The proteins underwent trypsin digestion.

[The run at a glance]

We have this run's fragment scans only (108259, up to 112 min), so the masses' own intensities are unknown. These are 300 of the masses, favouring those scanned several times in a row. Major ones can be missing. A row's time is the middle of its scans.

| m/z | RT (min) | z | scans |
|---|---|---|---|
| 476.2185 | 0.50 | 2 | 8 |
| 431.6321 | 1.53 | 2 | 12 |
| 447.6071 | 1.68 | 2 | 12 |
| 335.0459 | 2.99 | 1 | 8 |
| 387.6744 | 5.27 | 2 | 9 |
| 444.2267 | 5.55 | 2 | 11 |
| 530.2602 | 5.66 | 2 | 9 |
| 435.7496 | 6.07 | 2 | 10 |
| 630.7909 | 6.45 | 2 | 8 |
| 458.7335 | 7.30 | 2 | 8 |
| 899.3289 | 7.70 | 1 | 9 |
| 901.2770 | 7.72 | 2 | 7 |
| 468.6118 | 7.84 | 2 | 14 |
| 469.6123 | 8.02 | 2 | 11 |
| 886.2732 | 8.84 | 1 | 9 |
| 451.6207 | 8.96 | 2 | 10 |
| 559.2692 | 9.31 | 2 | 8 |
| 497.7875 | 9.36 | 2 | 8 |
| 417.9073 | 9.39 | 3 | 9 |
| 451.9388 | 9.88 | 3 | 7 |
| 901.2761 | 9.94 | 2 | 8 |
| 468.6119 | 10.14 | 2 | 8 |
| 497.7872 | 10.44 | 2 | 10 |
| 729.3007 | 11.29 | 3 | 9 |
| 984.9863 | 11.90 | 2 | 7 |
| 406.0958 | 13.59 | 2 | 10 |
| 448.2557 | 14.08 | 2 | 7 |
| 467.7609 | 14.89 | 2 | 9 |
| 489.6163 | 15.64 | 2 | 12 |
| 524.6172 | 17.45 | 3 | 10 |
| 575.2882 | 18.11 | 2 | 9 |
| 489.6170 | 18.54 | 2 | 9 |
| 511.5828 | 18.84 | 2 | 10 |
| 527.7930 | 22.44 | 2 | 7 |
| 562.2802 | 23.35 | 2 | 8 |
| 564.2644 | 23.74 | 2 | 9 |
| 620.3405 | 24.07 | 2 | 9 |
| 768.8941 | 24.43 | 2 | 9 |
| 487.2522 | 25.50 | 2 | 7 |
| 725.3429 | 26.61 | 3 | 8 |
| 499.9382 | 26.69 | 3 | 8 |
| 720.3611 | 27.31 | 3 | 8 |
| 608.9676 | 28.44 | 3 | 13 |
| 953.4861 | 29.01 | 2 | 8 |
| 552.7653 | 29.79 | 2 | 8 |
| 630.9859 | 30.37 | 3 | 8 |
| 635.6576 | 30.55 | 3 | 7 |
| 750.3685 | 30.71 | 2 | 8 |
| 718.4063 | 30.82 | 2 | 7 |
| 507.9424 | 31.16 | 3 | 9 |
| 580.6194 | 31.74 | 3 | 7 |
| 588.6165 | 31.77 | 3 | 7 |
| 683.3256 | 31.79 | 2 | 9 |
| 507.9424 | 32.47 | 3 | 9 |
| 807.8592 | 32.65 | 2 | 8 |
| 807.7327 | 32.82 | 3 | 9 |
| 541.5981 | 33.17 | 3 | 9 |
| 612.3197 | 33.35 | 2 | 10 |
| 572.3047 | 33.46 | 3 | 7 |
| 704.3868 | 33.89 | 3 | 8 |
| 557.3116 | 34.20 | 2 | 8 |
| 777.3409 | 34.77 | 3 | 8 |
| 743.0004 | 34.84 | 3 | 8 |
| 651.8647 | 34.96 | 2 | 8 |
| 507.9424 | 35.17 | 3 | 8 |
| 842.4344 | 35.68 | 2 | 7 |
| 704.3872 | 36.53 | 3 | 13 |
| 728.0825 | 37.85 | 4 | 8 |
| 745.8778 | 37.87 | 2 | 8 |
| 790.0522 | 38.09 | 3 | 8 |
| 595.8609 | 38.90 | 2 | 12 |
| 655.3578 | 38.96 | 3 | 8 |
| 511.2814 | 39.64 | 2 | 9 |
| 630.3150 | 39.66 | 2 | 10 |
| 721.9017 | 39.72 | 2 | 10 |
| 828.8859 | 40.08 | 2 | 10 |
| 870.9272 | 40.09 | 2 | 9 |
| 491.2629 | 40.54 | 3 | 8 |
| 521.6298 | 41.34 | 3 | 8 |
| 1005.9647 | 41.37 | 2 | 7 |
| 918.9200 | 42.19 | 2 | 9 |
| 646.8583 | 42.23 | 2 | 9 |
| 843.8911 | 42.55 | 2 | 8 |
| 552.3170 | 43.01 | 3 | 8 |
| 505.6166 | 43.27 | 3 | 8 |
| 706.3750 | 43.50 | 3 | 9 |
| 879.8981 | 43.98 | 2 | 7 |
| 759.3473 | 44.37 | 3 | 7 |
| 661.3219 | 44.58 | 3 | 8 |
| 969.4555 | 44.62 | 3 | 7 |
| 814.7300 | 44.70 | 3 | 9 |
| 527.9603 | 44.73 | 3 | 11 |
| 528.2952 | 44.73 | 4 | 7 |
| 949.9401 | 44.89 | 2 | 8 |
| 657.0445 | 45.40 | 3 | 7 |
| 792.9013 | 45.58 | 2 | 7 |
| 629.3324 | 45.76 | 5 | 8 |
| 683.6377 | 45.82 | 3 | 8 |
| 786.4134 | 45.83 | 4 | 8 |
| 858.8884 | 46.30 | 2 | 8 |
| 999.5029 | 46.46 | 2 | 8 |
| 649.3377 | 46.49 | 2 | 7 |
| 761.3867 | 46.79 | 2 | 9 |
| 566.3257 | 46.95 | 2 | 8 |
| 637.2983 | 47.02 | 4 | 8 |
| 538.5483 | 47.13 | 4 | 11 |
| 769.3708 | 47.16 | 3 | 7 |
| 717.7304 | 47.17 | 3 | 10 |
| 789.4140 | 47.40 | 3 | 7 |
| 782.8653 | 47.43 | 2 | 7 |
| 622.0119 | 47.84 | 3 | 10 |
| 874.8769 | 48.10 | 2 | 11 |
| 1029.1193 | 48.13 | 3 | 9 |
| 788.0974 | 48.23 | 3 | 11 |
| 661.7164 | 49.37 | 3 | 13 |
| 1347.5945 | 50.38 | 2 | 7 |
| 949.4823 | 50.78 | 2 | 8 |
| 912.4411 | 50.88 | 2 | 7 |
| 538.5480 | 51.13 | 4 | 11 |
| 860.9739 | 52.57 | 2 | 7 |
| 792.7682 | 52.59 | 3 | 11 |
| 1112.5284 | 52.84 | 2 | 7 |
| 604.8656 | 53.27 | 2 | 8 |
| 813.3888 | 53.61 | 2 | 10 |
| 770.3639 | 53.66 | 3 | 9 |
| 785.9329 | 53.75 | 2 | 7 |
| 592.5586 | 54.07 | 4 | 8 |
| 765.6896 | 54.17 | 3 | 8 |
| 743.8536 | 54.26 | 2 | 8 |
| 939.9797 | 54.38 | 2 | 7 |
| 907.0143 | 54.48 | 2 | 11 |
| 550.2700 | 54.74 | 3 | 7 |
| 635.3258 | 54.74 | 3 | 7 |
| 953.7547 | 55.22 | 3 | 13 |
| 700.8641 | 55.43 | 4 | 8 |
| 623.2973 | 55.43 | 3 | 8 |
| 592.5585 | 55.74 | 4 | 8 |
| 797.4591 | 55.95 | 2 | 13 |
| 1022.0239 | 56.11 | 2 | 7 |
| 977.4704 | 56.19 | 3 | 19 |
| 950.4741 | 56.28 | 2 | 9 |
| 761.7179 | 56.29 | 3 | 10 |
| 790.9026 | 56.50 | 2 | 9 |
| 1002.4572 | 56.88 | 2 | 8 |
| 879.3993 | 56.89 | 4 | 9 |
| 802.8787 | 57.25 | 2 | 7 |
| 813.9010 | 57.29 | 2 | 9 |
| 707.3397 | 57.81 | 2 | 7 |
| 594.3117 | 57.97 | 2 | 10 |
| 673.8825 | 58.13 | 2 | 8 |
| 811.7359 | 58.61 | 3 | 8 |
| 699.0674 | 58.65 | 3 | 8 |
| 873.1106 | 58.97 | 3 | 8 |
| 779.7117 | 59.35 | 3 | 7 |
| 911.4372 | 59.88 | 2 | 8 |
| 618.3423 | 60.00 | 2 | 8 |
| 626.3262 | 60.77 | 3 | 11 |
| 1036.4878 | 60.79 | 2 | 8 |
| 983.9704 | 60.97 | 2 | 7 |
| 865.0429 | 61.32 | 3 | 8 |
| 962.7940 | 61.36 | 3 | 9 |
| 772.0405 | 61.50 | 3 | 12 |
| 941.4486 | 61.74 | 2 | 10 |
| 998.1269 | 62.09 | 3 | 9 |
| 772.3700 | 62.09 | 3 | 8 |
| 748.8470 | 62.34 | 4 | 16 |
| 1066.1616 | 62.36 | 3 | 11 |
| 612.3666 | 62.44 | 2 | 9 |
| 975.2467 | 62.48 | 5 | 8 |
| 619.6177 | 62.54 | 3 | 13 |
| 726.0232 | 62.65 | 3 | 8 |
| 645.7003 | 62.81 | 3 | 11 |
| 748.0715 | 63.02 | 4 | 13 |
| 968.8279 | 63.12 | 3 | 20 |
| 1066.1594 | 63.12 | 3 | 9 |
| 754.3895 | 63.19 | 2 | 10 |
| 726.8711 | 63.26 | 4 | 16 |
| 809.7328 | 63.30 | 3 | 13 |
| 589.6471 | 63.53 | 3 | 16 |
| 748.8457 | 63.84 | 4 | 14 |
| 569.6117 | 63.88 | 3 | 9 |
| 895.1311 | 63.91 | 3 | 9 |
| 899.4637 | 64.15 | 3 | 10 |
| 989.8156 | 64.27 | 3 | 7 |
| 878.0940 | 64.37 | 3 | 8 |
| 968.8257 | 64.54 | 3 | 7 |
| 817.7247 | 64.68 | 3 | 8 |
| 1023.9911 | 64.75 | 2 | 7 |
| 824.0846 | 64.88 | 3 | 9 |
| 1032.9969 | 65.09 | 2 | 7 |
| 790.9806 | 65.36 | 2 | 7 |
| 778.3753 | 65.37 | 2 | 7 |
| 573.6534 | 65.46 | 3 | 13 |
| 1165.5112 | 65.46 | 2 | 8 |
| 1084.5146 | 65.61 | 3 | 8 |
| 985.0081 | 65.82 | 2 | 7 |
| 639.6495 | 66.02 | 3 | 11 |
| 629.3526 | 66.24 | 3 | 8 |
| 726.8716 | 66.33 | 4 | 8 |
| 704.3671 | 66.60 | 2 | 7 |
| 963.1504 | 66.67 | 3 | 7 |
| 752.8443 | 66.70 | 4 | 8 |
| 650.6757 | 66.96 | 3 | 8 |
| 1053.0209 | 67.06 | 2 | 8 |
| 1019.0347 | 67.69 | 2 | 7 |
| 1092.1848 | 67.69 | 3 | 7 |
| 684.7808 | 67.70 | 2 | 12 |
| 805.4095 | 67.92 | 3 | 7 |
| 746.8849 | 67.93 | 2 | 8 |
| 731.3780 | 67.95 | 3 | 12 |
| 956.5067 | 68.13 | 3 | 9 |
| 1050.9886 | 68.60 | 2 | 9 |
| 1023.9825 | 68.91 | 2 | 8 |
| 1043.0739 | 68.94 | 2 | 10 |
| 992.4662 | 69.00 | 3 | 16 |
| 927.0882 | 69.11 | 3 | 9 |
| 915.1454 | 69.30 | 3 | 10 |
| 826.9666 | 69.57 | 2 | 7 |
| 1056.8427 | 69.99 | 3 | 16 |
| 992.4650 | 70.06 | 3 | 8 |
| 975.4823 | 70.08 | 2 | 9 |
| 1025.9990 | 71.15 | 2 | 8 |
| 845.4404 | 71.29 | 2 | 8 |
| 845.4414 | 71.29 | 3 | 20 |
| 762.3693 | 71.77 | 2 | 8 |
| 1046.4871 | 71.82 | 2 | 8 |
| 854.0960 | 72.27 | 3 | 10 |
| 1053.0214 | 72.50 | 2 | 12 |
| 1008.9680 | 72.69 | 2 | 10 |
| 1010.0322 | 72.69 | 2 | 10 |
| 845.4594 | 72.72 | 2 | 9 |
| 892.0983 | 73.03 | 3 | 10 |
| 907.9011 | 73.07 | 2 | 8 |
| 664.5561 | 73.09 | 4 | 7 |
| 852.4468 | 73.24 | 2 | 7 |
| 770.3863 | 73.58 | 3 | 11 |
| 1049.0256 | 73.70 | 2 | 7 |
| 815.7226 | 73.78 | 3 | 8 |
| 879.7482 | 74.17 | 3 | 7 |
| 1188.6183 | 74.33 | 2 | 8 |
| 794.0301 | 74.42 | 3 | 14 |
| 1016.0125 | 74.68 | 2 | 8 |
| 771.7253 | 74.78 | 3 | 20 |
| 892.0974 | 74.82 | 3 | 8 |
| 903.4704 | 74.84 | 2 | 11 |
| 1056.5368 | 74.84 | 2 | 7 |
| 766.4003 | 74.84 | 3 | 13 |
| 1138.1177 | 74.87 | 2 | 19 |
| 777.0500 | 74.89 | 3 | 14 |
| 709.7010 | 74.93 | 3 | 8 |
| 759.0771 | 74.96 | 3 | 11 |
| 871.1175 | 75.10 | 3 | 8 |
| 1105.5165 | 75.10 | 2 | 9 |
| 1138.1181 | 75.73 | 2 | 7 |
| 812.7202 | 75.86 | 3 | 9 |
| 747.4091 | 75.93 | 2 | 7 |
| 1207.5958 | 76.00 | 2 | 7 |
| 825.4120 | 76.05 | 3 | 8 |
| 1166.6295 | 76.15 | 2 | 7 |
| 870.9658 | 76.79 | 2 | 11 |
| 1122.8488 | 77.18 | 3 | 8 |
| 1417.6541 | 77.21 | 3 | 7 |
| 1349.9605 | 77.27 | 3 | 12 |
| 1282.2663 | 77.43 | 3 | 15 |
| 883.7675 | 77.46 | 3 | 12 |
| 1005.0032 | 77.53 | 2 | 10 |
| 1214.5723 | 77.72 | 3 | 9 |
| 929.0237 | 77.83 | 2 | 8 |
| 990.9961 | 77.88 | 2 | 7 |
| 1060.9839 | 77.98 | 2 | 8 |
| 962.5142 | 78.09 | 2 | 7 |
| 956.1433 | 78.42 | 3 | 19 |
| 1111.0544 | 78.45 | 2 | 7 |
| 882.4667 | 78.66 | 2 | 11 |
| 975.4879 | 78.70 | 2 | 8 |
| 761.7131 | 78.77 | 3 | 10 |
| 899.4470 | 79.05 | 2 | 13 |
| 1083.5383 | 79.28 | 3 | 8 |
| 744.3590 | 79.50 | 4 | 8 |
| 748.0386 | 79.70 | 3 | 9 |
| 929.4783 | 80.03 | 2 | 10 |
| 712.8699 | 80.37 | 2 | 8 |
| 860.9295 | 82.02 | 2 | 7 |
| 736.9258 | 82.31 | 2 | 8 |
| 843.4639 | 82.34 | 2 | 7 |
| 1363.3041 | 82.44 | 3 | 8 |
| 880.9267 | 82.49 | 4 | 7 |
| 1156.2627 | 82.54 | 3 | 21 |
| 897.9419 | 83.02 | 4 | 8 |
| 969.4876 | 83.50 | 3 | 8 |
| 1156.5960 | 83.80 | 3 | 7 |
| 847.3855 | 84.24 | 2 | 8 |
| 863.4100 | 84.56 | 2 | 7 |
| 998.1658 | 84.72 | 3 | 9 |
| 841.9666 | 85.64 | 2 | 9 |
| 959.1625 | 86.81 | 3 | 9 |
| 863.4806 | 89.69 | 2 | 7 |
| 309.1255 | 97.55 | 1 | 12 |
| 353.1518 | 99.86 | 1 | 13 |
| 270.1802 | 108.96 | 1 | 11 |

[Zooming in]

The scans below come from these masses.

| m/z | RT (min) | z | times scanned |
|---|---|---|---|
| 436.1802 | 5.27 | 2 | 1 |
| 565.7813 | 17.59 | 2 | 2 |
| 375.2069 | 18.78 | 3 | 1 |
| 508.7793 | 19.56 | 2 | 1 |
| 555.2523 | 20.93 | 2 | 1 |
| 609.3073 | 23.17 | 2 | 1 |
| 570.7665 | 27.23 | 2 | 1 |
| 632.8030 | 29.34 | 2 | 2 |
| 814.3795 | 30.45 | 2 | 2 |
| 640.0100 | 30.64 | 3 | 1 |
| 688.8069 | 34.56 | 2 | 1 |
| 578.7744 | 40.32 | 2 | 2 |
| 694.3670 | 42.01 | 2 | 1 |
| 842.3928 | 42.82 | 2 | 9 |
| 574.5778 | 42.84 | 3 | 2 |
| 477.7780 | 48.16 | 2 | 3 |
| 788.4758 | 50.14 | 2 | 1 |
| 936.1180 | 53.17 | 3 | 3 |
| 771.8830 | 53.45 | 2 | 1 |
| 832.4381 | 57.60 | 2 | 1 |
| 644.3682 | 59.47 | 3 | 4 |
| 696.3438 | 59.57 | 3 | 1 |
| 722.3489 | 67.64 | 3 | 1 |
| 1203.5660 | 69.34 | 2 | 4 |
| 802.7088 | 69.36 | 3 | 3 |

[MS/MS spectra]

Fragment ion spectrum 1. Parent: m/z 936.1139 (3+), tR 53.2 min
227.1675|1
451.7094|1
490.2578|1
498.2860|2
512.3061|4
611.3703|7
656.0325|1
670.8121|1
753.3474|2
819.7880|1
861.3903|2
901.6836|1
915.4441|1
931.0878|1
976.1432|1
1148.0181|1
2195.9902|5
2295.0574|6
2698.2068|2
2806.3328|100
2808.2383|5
Labelled peaks: 490.2578 y6, 451.7094 y10^2, 670.8121 y14^2, 2195.9902 y23, 2295.0574 y24 +V, 1148.0181 y24^2, 512.3061 b5, 611.3703 b6 +V, 2806.3328 precursor
Proposed peptide: ILGEVVGYGATGDAYHITSPAEDGSGAAK 60%

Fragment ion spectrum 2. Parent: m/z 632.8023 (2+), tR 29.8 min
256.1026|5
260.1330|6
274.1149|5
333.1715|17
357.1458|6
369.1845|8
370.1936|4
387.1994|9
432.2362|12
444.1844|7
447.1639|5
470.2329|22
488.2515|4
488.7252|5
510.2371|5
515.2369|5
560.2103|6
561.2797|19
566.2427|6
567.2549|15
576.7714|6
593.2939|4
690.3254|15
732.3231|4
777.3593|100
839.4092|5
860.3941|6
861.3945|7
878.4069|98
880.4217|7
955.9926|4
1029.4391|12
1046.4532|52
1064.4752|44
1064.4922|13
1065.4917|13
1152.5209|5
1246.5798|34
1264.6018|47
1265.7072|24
Labelled peaks: 333.1715 y3 +DAK, 432.2362 y4 +V, 561.2797 y5 +E, 690.3254 y6 +E, 777.3593 y7 +S, 878.4069 y8 +T, 1064.4922 y9 +W, 387.1994 b3 +LSW, 488.2515 b4 +T, 860.3941 y8-H2O, 861.3945 y8-NH3, 1046.4532 y9-H2O, 567.2549 y10-H2O^2, 369.1845 b3-H2O, 470.2329 b4-H2O, 1029.4391 b9-H2O, 1264.6018 precursor, 274.1149 int SW, 1065.4917 y9 M+1
Proposed peptide: LSWTSEEVDAK 99%

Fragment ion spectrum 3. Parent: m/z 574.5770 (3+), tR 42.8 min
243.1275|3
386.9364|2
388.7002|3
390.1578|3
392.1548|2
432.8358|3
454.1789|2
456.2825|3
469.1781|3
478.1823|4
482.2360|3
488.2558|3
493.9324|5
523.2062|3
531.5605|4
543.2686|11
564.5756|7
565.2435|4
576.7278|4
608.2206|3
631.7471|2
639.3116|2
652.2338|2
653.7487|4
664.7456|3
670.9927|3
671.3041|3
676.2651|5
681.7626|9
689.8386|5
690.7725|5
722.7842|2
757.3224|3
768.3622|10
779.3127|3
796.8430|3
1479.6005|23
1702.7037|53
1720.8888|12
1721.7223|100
Labelled peaks: 671.3041 y5, 768.3622 y6 +P, 690.7725 y12^2, 1479.6005 y13 +V, 796.8430 y14^2 +L, 531.5605 y14^3, 243.1275 b2 +EL, 681.7626 y12-H2O^2, 1721.7223 precursor
Proposed peptide: ELVTGEEASPEYFGR and a calcium ion in place of two protons (+37.947 Da), position not fixed by the fragments 40%

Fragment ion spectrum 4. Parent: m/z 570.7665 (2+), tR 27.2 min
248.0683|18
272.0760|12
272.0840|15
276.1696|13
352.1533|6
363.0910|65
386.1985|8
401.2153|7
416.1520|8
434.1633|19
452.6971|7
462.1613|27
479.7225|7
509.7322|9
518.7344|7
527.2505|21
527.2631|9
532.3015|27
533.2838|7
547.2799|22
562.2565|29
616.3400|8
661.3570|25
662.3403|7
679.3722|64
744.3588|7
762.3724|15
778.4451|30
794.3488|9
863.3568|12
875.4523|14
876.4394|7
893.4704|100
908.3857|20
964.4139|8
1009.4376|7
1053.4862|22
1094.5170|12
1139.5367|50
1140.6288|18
Labelled peaks: 532.3015 y5, 679.3722 y6 +F, 778.4451 y7 +V, 893.4704 y8 +D, 1053.4862 y9 +C[Carbamidomethyl], 527.2505 y9^2, 248.0683 b2 +SC[Carbamidomethyl], 363.0910 b3 +D, 462.1613 b4 +V, 794.3488 b7 +FKG, 908.3857 b8 +N, 1009.4376 b9 +T, 386.1985 y4-H2O, 661.3570 y6-H2O, 662.3403 y6-NH3, 875.4523 y8-H2O, 876.4394 y8-NH3, 518.7344 y9-NH3^2, 562.2565 precursor-NH3^2, 276.1696 int FK
Proposed peptide: SC[Carbamidomethyl]DVFKGNTL 99%

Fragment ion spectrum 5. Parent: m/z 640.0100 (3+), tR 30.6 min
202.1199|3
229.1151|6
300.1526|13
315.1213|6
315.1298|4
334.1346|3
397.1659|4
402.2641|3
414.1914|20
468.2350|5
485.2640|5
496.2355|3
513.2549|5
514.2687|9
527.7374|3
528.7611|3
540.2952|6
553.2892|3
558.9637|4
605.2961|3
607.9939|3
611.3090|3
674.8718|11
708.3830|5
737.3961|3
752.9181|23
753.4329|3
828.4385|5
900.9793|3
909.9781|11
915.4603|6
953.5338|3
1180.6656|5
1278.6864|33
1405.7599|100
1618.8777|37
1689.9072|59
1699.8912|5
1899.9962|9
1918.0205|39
Labelled peaks: 953.5338 y8, 1180.6656 y10 +QV, 674.8718 y12^2 +AP, 1405.7599 y13 +G, 752.9181 y14^2 +V, 1618.8777 y15 +N, 540.2952 y15^3, 1689.9072 y16 +A, 909.9781 y17^2 +E, 229.1151 b2 +VE, 300.1526 b3 +A, 414.1914 b4 +N, 513.2549 b5 +V, 900.9793 y17-H2O^2, 397.1659 b4-NH3, 496.2355 b5-NH3, 1918.0205 precursor, 315.1298 int EAN
Proposed peptide: VEANVGAPQVAYKETITK 90%

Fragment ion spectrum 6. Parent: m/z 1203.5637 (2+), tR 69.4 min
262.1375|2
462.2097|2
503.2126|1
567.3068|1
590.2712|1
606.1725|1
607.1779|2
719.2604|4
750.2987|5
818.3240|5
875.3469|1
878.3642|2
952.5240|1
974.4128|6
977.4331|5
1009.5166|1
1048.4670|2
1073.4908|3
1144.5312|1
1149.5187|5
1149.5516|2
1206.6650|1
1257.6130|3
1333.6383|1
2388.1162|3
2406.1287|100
Labelled peaks: 262.1375 y2 +DK, 462.2097 y4 +AE, 590.2712 y5 +Q, 750.2987 y6 +C[Carbamidomethyl], 878.3642 y7 +Q, 977.4331 y8 +V, 1048.4670 y9 +A, 1149.5187 y10 +T, 1333.6383 y12 +AI, 606.1725 b6, 719.2604 b7 +I, 818.3240 b8 +V, 875.3469 b9 +G, 974.4128 b10 +V, 1073.4908 b11 +V, 1144.5312 b12 +A, 1257.6130 b13 +I
Proposed peptide: GC[Carbamidomethyl]SADDIVGVVAITAVQC[Carbamidomethyl]QAEDK 99%

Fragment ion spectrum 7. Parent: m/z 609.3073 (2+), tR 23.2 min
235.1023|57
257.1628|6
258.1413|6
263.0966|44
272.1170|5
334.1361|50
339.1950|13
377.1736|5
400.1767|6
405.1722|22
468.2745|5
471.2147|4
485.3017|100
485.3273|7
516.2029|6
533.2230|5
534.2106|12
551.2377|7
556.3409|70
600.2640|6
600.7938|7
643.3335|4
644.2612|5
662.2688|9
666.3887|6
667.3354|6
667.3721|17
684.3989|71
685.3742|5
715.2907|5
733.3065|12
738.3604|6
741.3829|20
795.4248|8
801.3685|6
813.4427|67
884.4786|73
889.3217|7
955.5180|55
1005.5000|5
Labelled peaks: 485.3017 y4, 556.3409 y5 +A, 684.3989 y6 +Q, 813.4427 y7 +E, 884.4786 y8 +A, 955.5180 y9 +A, 263.0966 b2 +DF, 334.1361 b3 +A, 405.1722 b4 +A, 534.2106 b5 +E, 662.2688 b6 +Q, 733.3065 b7 +A, 258.1413 y2-NH3, 468.2745 y4-NH3, 667.3721 y6-NH3, 795.4248 y7-H2O, 516.2029 b5-H2O, 644.2612 b6-H2O, 715.2907 b7-H2O, 235.1023 a2, 600.7938 precursor-NH3^2, 400.1767 int AAEQ
Proposed peptide: DFAAEQAPIQK 99%

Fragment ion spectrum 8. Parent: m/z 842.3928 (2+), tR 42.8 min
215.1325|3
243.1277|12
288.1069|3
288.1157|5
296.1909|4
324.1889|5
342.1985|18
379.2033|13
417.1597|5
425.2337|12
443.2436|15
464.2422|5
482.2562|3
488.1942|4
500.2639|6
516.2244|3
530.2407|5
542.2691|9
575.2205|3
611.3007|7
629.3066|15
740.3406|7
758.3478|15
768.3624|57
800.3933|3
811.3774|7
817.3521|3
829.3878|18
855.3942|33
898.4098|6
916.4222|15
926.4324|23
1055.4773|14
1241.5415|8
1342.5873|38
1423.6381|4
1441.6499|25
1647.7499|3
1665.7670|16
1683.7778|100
Labelled peaks: 379.2033 y3 +FGR, 542.2691 y4 +Y, 768.3624 y6 +PE, 855.3942 y7 +S, 926.4324 y8 +A, 1055.4773 y9 +E, 1241.5415 y11 +GE, 1342.5873 y12 +T, 1441.6499 y13 +V, 243.1277 b2 +EL, 342.1985 b3 +V, 443.2436 b4 +T, 500.2639 b5 +G, 629.3066 b6 +E, 758.3478 b7 +E, 829.3878 b8 +A, 916.4222 b9 +S, 1423.6381 y13-H2O, 324.1889 b3-H2O, 425.2337 b4-H2O, 482.2562 b5-H2O, 611.3007 b6-H2O, 740.3406 b7-H2O, 811.3774 b8-H2O, 898.4098 b9-H2O, 1683.7778 precursor, 288.1157 int TGE, 417.1597 int TGEE
Proposed peptide: ELVTGEEASPEYFGR 99%

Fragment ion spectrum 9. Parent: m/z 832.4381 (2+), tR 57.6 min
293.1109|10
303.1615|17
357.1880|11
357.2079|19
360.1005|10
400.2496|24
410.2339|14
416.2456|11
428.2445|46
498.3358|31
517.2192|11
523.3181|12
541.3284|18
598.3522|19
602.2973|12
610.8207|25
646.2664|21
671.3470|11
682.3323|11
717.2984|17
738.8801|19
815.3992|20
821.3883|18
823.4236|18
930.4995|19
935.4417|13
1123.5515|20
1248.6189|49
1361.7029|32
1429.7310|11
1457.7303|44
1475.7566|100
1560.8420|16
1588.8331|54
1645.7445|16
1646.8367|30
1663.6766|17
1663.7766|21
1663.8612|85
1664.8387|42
Labelled peaks: 303.1615 y3 +NIG, 416.2456 y4 +I, 1123.5515 y11, 428.2445 b5, 541.3284 b6 +I, 598.3522 b7 +G, 1248.6189 b13, 1361.7029 b14 +I, 1475.7566 b15 +N, 1588.8331 b16 +I, 935.4417 y9-NH3, 410.2339 b5-H2O, 523.3181 b6-H2O, 1457.7303 b15-H2O, 400.2496 a5, 1560.8420 a16, 823.4236 precursor-H2O^2, 1663.8612 precursor, 357.2079 int TVGV
Proposed peptide: ATVGVIGNGDHNLINIG 90%

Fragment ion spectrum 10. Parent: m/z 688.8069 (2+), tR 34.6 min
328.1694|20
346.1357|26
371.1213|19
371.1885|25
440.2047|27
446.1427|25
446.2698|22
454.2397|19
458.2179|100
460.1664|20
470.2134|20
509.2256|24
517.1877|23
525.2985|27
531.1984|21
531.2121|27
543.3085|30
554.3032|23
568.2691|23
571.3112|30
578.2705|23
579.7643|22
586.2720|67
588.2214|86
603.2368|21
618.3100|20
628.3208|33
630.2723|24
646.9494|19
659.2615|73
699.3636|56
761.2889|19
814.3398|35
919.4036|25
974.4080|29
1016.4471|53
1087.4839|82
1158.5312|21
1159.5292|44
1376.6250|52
Labelled peaks: 919.4036 y10, 371.1885 b4, 458.2179 b5 +S, 571.3112 b6 +L, 628.3208 b7 +G, 699.3636 b8 +A, 1016.4471 b11 +SDD, 1087.4839 b12 +A, 1158.5312 b13 +A, 440.2047 b5-H2O, 543.3085 a6
Proposed peptide: AAIDSLGASDDAAAE 99%

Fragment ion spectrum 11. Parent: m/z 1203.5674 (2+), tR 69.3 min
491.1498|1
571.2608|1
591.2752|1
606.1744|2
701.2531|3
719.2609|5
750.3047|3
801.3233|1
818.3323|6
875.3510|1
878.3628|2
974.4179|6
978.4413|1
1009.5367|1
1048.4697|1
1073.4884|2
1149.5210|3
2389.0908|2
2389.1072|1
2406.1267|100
Same precursor as scan 6 and at about the same time. Recurring here: scan 6's b8, b9, b10, b11, y6, y7, y9 and y10.
Labelled peaks: 750.3047 y6, 878.3628 y7 +Q, 1048.4697 y9 +AV, 1149.5210 y10 +T, 491.1498 b5, 606.1744 b6 +D, 719.2609 b7 +I, 818.3323 b8 +V, 875.3510 b9 +G, 974.4179 b10 +V, 1073.4884 b11 +V, 701.2531 b7-H2O, 2406.1267 precursor
Proposed peptide: GC[Carbamidomethyl]SADDIVGVVAITAVQC[Carbamidomethyl]QAEDK 99%

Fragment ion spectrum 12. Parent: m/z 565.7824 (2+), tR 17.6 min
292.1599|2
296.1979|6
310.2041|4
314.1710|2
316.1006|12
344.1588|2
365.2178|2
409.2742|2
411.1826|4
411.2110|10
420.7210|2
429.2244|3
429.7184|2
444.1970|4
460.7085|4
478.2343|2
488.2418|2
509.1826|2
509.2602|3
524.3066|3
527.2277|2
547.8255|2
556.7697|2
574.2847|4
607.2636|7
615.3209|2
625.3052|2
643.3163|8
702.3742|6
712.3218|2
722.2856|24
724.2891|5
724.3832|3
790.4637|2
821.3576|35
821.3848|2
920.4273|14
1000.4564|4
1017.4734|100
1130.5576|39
Labelled peaks: 444.1970 y3 +KHC[Carbamidomethyl], 607.2636 y4 +Y, 722.2856 y5 +D, 821.3576 y6 +V, 411.1826 y6^2, 920.4273 y7 +V, 1017.4734 y8 +P, 409.2742 b4, 524.3066 b5 +D, 1000.4564 y8-NH3, 1130.5576 precursor, 296.1979 int PVV, 314.1710 int VVD, 429.2244 int YKH, 574.2847 int PVVDY, 702.3742 int PVVDYK
Proposed peptide: LPVVDYKHC[Carbamidomethyl] 99%

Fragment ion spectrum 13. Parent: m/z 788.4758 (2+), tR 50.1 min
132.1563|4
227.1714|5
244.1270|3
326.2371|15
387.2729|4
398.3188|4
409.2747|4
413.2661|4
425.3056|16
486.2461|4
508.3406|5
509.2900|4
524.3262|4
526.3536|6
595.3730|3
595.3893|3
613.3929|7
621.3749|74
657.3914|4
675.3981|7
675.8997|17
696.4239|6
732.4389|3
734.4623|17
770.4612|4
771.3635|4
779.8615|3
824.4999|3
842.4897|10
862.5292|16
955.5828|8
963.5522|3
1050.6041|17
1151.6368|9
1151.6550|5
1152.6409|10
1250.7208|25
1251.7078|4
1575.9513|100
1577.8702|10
Labelled peaks: 387.2729 y3 +IVR, 524.3262 y4 +H, 621.3749 y5 +P, 734.4623 y6 +I, 862.5292 y7 +Q, 1050.6041 y9 +ST, 1151.6550 y10 +T, 1250.7208 y11 +V, 675.3981 y12^2 +V, 227.1714 b2 +II, 425.3056 b4 +VV, 526.3536 b5 +T, 613.3929 b6 +S, 842.4897 b8 +TQ, 955.5828 b9 +I, 508.3406 b5-H2O, 595.3893 b6-H2O, 696.4239 b7-H2O, 824.4999 b8-H2O, 1575.9513 precursor
Proposed peptide: IIVVTSTQIPHIVR 99%

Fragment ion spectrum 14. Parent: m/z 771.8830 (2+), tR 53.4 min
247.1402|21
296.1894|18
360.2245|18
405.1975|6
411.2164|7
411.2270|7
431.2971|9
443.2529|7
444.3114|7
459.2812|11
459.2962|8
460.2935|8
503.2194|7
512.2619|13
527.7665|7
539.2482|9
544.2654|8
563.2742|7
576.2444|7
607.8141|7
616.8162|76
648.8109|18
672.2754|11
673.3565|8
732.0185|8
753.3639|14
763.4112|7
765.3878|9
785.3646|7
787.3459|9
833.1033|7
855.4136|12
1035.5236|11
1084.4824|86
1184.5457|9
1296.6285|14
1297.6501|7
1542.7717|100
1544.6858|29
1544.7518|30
Labelled peaks: 411.2270 y3 +YTK, 512.2619 y4 +T, 855.4136 y7 +DDL, 1084.4824 y9 +ND, 1296.6285 y11 +LV, 648.8109 y11^2, 247.1402 b2 +FV, 360.2245 b3 +L, 459.2962 b4 +V, 431.2971 a4, 1542.7717 precursor
Proposed peptide: FVLVNDDDLTYTK 99%

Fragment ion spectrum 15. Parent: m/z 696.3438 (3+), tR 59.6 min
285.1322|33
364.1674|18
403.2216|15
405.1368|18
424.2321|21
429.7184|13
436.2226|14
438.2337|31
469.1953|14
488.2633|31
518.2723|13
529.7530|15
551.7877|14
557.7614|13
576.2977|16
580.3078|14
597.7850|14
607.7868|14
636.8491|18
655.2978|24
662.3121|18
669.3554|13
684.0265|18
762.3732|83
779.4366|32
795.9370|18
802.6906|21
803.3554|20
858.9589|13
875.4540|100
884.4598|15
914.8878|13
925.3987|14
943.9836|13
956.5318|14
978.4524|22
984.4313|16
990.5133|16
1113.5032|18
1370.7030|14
Labelled peaks: 518.2723 y5, 1113.5032 y10, 762.3732 b7, 875.4540 b8 +L, 438.2337 b8^2, 580.3078 b11^2 +VGQ, 636.8491 b12^2 +L, 884.4598 b16^2, 597.7850 y11-H2O^2, 429.7184 b8-NH3^2, 956.5318 b9-H2O
Proposed peptide: TSKPYANLVGQLC[Carbamidomethyl]HPTMGI 80%

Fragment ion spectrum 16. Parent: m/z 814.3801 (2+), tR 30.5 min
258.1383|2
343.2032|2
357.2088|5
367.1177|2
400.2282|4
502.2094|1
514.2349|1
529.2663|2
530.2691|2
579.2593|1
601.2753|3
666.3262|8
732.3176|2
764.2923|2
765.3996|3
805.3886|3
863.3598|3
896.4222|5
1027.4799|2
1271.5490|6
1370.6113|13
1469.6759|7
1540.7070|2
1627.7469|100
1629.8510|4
Labelled peaks: 343.2032 y3 +PAR, 400.2282 y4 +G, 529.2663 y5 +E, 666.3262 y6 +H, 765.3996 y7 +V, 896.4222 y8 +M, 1027.4799 y9 +M, 514.2349 y9^2, 1271.5490 y11 +DE, 1370.6113 y12 +V, 1469.6759 y13 +V, 1540.7070 y14 +A, 258.1383 b3 +SAV, 357.2088 b4 +V, 601.2753 b6 +DE, 732.3176 b7 +M, 863.3598 b8 +M, 805.3886 precursor-H2O^2, 1627.7469 precursor
Proposed peptide: SAVVDEMMVHEGPAR 99%

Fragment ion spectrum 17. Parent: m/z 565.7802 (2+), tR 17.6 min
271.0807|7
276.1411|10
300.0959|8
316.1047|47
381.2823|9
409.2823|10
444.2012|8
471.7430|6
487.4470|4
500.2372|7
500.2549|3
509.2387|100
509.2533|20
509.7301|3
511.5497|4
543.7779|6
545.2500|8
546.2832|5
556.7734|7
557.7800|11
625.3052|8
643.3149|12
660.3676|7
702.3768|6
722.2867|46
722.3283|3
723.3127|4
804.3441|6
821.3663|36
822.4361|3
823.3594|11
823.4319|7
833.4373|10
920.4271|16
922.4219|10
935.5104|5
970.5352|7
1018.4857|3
The same precursor as scan 12 and at about the same time. Shared peaks include scan 12's b4, y3, y5, y6 and y7.
Labelled peaks: 316.1047 y2 +HC[Carbamidomethyl], 444.2012 y3 +K, 722.2867 y5 +DY, 821.3663 y6 +V, 920.4271 y7 +V, 509.2387 y8^2 +P, 409.2823 b4, 804.3441 y6-NH3, 500.2372 y8-H2O^2, 935.5104 b8-NH3, 381.2823 a4, 556.7734 precursor-H2O^2, 702.3768 int PVVDYK
Proposed peptide: LPVVDYKHC[Carbamidomethyl] 99%

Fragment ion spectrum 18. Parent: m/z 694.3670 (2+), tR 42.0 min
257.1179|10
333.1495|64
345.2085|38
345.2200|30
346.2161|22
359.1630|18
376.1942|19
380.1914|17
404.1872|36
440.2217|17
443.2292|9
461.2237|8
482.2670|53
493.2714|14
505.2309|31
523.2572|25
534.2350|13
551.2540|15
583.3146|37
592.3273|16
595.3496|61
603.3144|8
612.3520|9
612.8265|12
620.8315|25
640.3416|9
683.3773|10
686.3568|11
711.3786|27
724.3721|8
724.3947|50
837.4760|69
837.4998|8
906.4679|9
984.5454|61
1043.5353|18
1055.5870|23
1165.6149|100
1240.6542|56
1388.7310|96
Labelled peaks: 345.2085 y3 +PTK, 482.2670 y4 +H, 595.3496 y5 +L, 724.3947 y6 +E, 837.4760 y7 +L, 984.5454 y8 +F, 1055.5870 y9 +A, 592.3273 y10^2 +Q, 1240.6542 y11 +G, 620.8315 y11^2, 333.1495 b3 +FGQ, 404.1872 b4 +A, 551.2540 b5 +F, 906.4679 b8 +LEL, 1043.5353 b9 +H, 1165.6149 y10-H2O, 583.3146 y10-H2O^2, 534.2350 b5-NH3, 376.1942 a4, 523.2572 a5, 380.1914 int ELH, 493.2714 int LELH
Proposed peptide: FGQAFLELHPTK 99%

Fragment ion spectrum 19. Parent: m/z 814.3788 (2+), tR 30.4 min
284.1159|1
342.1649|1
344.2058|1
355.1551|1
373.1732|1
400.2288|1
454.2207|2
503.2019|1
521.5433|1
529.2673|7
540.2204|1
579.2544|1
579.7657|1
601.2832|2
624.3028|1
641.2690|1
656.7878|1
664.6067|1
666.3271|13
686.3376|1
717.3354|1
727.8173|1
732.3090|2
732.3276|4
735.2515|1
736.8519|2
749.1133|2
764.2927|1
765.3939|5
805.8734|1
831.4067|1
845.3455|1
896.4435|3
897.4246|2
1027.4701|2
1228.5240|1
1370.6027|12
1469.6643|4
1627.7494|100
Same precursor as scan 16 and at about the same time. Shared peaks include scan 16's b7, y4, y5, y6, y7, y9, y12 and y13.
Labelled peaks: 400.2288 y4, 529.2673 y5 +E, 666.3271 y6 +H, 765.3939 y7 +V, 896.4435 y8 +M, 1027.4701 y9 +M, 1370.6027 y12 +VDE, 1469.6643 y13 +V, 601.2832 b6, 732.3276 b7 +M, 1228.5240 b11, 454.2207 b5-H2O, 845.3455 b8-H2O, 805.8734 precursor-NH3^2, 1627.7494 precursor
Proposed peptide: SAVVDEMMVHEGPAR 98%

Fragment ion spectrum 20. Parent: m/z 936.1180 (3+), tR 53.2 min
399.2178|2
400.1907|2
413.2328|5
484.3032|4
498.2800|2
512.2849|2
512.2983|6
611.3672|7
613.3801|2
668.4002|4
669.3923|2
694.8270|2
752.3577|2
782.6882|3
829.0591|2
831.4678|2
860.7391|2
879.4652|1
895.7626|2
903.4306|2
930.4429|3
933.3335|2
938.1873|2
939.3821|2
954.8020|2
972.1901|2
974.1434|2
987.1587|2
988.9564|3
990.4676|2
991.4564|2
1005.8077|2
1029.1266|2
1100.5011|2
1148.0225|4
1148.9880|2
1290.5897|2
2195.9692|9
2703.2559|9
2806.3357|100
Labelled peaks: 752.3577 y15^2, 2195.9692 y23, 1148.0225 y24^2 +V, 1290.5897 y27^2 +GEV, 413.2328 b4, 512.2983 b5 +V, 611.3672 b6 +V, 668.4002 b7 +G, 831.4678 b8 +Y, 930.4429 precursor-NH3^3, 2806.3357 precursor
Proposed peptide: ILGEVVGYGATGDAYHITSPAEDGSGAAK 90%

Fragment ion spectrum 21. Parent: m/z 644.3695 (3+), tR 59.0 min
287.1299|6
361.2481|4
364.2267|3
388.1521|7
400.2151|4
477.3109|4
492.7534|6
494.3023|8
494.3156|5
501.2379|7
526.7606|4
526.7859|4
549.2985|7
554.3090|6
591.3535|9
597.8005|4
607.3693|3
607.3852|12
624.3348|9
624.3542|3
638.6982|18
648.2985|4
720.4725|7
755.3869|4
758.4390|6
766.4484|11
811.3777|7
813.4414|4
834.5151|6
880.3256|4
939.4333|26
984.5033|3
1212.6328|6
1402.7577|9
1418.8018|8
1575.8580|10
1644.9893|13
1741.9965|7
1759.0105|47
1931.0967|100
Labelled peaks: 494.3023 y4, 607.3852 y5 +I, 720.4725 y6 +I, 834.5151 y7 +N, 1418.8018 y12, 766.4484 y13^2 +L, 1644.9893 y14 +L, 1759.0105 y15 +N, 287.1299 b3 +TAN, 400.2151 b4 +L, 984.5033 b9, 492.7534 b9^2, 549.2985 b10^2 +L, 1741.9965 y15-NH3, 597.8005 b11-NH3^2, 638.6982 precursor-NH3^3, 1931.0967 precursor
Proposed peptide: TANLLREEGLNIIHLPK 99%

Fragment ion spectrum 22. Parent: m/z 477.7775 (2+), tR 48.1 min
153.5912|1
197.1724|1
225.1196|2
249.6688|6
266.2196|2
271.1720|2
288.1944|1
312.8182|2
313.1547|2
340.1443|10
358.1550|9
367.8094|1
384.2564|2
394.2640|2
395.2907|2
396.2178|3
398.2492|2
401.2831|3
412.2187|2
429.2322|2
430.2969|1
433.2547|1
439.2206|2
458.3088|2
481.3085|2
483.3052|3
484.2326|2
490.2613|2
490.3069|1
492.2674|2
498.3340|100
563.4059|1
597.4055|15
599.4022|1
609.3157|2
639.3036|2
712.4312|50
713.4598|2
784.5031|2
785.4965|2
Labelled peaks: 498.3340 y4, 249.6688 y4^2, 597.4055 y5 +V, 712.4312 y6 +D, 358.1550 b3 +IED, 481.3085 y4-NH3, 225.1196 b2-H2O, 340.1443 b3-H2O, 439.2206 b4-H2O
Proposed peptide: IEDVIIPR 75%

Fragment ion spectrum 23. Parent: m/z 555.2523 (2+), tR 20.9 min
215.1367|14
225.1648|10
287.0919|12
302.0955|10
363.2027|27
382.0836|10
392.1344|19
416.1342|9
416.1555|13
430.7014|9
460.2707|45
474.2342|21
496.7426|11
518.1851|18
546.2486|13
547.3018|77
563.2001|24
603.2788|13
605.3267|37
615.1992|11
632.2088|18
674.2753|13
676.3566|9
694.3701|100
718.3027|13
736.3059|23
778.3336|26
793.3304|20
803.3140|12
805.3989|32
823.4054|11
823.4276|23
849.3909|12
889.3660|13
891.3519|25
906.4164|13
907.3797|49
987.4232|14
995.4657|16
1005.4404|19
Labelled peaks: 460.2707 y4, 547.3018 y5 +S, 694.3701 y6 +F, 823.4276 y7 +E, 995.4657 y9 +GD, 287.0919 b3 +NGD, 416.1342 b4 +E, 563.2001 b5 +F, 778.3336 b7 +SK, 907.3797 b8 +E, 676.3566 y6-H2O, 805.3989 y7-H2O, 889.3660 b8-H2O, 546.2486 precursor-H2O^2, 302.0955 int GDE
Proposed peptide: NGDEFSKELA 99%

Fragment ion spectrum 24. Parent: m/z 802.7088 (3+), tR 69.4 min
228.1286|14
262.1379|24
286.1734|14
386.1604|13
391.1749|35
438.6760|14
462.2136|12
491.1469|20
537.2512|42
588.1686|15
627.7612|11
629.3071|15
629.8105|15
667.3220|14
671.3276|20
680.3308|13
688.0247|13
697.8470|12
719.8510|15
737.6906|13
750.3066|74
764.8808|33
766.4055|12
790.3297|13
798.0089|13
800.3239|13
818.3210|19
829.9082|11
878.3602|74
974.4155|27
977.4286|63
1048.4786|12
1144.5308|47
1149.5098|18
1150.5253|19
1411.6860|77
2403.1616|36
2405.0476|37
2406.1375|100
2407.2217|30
Same neutral mass as scan 6, at another charge and at about the same time. Recurring here: scan 6's b12, y2, y4, y6, y7, y8, y9 and y10.
Labelled peaks: 262.1379 y2 +DK, 391.1749 y3 +E, 462.2136 y4 +A, 750.3066 y6 +C[Carbamidomethyl]Q, 878.3602 y7 +Q, 977.4286 y8 +V, 1048.4786 y9 +A, 1149.5098 y10 +T, 667.3220 y12^2 +AI, 766.4055 y14^2 +VV, 491.1469 b5, 818.3210 b8 +DIV, 974.4155 b10 +GV, 1144.5308 b12 +VA, 588.1686 b6-H2O, 800.3239 b8-H2O, 1411.6860 b15-H2O, 790.3297 a8, 286.1734 int AIT
Proposed peptide: GC[Carbamidomethyl]SADDIVGVVAITAVQC[Carbamidomethyl]QAEDK 99%

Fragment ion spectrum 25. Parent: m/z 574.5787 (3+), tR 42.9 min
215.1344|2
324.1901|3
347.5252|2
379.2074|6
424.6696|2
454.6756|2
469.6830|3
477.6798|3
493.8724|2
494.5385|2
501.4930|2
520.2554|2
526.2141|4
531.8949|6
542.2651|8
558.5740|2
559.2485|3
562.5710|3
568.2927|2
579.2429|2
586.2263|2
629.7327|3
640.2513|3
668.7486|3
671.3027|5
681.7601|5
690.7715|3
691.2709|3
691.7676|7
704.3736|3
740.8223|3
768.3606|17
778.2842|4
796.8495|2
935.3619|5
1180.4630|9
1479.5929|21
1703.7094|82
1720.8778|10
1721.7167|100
Against scan 8, the neutral mass is about 37.94 Da heavier. Shared peaks include that scan's y3, y4 and y6. Moved by the same mass: scan 8's y13 to 1479.5929.
Labelled peaks: 379.2074 y3 +FGR, 542.2651 y4 +Y, 671.3027 y5 +E, 768.3606 y6 +P, 640.2513 y11^2, 690.7715 y12^2 +T, 1479.5929 y13 +V, 493.8724 y13^3, 796.8495 y14^2 +L, 1180.4630 b11, 681.7601 y12-H2O^2, 324.1901 b3-H2O, 778.2842 b7-H2O, 1721.7167 precursor, 691.2709 y12^2 M+1
Proposed peptide: ELVTGEEASPEYFGR plus a calcium ion in place of two protons (+37.947 Da), site not determined 90%

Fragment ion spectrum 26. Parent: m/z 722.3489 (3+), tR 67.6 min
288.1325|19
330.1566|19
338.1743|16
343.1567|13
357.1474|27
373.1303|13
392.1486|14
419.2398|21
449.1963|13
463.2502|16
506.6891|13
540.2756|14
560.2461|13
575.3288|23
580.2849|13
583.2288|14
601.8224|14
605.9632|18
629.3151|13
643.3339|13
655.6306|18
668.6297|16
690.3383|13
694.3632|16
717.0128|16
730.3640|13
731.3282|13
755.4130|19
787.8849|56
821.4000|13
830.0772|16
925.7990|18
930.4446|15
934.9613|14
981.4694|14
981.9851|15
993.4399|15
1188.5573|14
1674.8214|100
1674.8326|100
Labelled peaks: 419.2398 y3 +PFR, 575.3288 y5 +GV, 463.2502 y8^2 +VNH, 694.3632 y12^2, 1674.8214 y15 +TDA, 930.4446 y17^2 +NA, 288.1325 b3-H2O
Proposed peptide: GFTNATDAADYLVNHGVPFR 90%

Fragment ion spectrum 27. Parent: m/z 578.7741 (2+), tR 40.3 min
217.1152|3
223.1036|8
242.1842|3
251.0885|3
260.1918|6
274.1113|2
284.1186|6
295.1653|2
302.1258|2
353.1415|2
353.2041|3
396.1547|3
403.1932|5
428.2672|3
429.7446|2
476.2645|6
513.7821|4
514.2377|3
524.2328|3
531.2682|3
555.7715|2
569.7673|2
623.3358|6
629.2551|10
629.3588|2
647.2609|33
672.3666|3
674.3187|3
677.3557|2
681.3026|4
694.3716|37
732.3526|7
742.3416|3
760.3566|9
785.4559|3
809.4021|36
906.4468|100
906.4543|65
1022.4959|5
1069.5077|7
Labelled peaks: 260.1918 y2 +LK, 476.2645 y4 +TD, 623.3358 y5 +F, 694.3716 y6 +A, 809.4021 y7 +D, 906.4543 y8 +P, 1069.5077 y9 +Y, 242.1842 y2-H2O, 677.3557 y6-NH3, 223.1036 a2, 569.7673 precursor-H2O^2, 647.2609 int PDAFTD
Proposed peptide: SYPDAFTDLK 99%

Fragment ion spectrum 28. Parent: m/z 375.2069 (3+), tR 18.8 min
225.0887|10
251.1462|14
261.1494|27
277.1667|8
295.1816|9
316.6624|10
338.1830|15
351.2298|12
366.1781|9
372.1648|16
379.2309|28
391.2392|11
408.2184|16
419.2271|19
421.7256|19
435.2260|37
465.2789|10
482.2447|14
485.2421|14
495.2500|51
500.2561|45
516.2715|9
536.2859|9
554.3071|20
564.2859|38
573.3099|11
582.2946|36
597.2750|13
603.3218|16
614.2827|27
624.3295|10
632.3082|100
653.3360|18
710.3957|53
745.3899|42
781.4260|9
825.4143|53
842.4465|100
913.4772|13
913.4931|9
Labelled peaks: 261.1494 y2 +KN, 408.2184 y3 +F, 495.2500 y4 +S, 632.3082 y5 +H, 316.6624 y5^2, 745.3899 y6 +I, 842.4465 y7 +P, 421.7256 y7^2, 913.4931 y8 +A, 379.2309 b4, 825.4143 y7-NH3, 251.1462 int IH, 372.1648 int HSF, 500.2561 int HSFK, 582.2946 int PIHSF, 603.3218 int PAPIHS, 710.3957 int PIHSFK
Proposed peptide: IPAPIHSFKN 90%

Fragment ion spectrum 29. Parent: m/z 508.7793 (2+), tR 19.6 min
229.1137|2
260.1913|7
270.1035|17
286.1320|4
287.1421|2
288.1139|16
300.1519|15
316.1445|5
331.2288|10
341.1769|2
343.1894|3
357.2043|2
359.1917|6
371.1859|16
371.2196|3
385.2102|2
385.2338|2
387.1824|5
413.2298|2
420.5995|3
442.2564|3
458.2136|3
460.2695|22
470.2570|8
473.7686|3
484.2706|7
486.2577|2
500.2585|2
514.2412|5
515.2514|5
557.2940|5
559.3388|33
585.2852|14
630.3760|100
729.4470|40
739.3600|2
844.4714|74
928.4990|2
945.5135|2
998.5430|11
Labelled peaks: 260.1913 y2 +IK, 331.2288 y3 +A, 460.2695 y4 +E, 559.3388 y5 +V, 630.3760 y6 +A, 729.4470 y7 +V, 844.4714 y8 +D, 945.5135 y9 +T, 288.1139 b3 +ATD, 387.1824 b4 +V, 458.2136 b5 +A, 557.2940 b6 +V, 442.2564 y4-H2O, 928.4990 y9-NH3, 270.1035 b3-H2O, 739.3600 b8-H2O, 500.2585 precursor-NH3^2, 229.1137 int VE, 300.1519 int AVE, 316.1445 int TDV, 371.1859 int AVEA
Proposed peptide: ATDVAVEAIK 99%

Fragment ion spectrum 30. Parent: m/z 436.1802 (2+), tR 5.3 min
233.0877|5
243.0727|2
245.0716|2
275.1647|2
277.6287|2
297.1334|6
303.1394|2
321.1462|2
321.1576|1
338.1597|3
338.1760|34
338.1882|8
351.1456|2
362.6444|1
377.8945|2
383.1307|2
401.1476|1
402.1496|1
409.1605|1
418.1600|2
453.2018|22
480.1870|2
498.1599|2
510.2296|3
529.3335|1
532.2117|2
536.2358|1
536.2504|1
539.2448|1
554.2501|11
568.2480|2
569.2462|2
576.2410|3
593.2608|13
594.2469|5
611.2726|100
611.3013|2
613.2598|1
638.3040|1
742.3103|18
Labelled peaks: 338.1760 y2 +YR, 453.2018 y3 +D, 554.2501 y4 +T, 277.6287 y4^2, 611.2726 y5 +G, 742.3103 y6 +M, 536.2358 y4-H2O, 593.2608 y5-H2O, 594.2469 y5-NH3, 297.1334 y5-H2O^2, 401.1476 b4-H2O
Proposed peptide: EMGTDYR 98%

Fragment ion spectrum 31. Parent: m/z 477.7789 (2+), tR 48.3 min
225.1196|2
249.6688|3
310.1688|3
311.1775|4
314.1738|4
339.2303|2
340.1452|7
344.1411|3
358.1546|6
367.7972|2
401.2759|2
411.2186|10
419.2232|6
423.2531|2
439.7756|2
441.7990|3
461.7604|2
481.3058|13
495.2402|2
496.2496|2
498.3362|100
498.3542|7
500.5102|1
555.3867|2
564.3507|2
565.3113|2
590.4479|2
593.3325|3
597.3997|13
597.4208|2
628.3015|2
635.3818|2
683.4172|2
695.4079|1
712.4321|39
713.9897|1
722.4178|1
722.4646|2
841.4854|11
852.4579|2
Labelled peaks: 498.3362 y4, 249.6688 y4^2, 597.3997 y5 +V, 712.4321 y6 +D, 841.4854 y7 +E, 358.1546 b3 +IED, 481.3058 y4-NH3, 695.4079 y6-NH3, 225.1196 b2-H2O, 340.1452 b3-H2O, 344.1411 int EDV
Proposed peptide: IEDVIIPR 90%

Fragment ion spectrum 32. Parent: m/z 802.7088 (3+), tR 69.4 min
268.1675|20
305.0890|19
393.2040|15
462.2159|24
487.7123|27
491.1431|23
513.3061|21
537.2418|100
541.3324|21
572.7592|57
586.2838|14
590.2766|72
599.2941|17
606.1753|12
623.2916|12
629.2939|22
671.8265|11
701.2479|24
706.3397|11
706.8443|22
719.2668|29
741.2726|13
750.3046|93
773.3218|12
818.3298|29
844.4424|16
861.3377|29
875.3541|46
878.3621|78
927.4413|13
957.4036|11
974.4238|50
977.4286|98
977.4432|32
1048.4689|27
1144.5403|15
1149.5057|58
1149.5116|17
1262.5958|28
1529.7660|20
The same precursor as scan 24 and at about the same time. Recurring here: scan 24's b8, b10, y4, y6, y7, y8, y9 and y10.
Labelled peaks: 462.2159 y4, 590.2766 y5 +Q, 750.3046 y6 +C[Carbamidomethyl], 878.3621 y7 +Q, 977.4286 y8 +V, 1048.4689 y9 +A, 1149.5116 y10 +T, 1262.5958 y11 +I, 844.4424 y16^2, 305.0890 b3 +GC[Carbamidomethyl]S, 606.1753 b6 +ADD, 719.2668 b7 +I, 818.3298 b8 +V, 875.3541 b9 +G, 974.4238 b10 +V, 861.3377 y7-NH3, 623.2916 y11-NH3^2, 701.2479 b7-H2O
Proposed peptide: GC[Carbamidomethyl]SADDIVGVVAITAVQC[Carbamidomethyl]QAEDK 99%

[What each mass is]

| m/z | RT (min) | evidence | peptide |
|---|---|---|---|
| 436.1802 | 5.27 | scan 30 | EMGTDYR |
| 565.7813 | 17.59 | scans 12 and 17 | LPVVDYKHC[Carbamidomethyl] |
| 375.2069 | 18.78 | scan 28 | IPAPIHSFKN |
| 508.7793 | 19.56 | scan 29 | ATDVAVEAIK |
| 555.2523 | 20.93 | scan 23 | NGDEFSKELA |
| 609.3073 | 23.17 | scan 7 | DFAAEQAPIQK |
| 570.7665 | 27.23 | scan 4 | SC[Carbamidomethyl]DVFKGNTL |
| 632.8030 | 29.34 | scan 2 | LSWTSEEVDAK |
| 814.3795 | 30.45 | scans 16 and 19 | SAVVDEMMVHEGPAR |
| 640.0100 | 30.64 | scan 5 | VEANVGAPQVAYKETITK |
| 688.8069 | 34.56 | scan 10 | AAIDSLGASDDAAAE |
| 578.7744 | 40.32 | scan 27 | SYPDAFTDLK |
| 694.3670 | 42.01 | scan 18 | FGQAFLELHPTK |
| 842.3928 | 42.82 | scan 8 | ELVTGEEASPEYFGR |
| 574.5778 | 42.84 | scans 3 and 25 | ELVTGEEASPEYFGR, carrying a calcium ion in place of two protons (+37.947 Da) at an undetermined site |
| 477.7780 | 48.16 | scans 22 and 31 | IEDVIIPR |
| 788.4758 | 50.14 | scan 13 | IIVVTSTQIPHIVR |
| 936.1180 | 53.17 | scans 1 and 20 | ILGEVVGYGATGDAYHITSPAEDGSGAAK |
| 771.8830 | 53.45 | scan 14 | FVLVNDDDLTYTK |
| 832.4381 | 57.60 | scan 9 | ATVGVIGNGDHNLINIG |
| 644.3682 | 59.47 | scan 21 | TANLLREEGLNIIHLPK |
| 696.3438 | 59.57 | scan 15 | TSKPYANLVGQLC[Carbamidomethyl]HPTMGI (uncertain) |
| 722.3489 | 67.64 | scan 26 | GFTNATDAADYLVNHGVPFR |
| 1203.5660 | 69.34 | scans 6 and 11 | GC[Carbamidomethyl]SADDIVGVVAITAVQC[Carbamidomethyl]QAEDK |
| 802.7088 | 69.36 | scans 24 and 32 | GC[Carbamidomethyl]SADDIVGVVAITAVQC[Carbamidomethyl]QAEDK |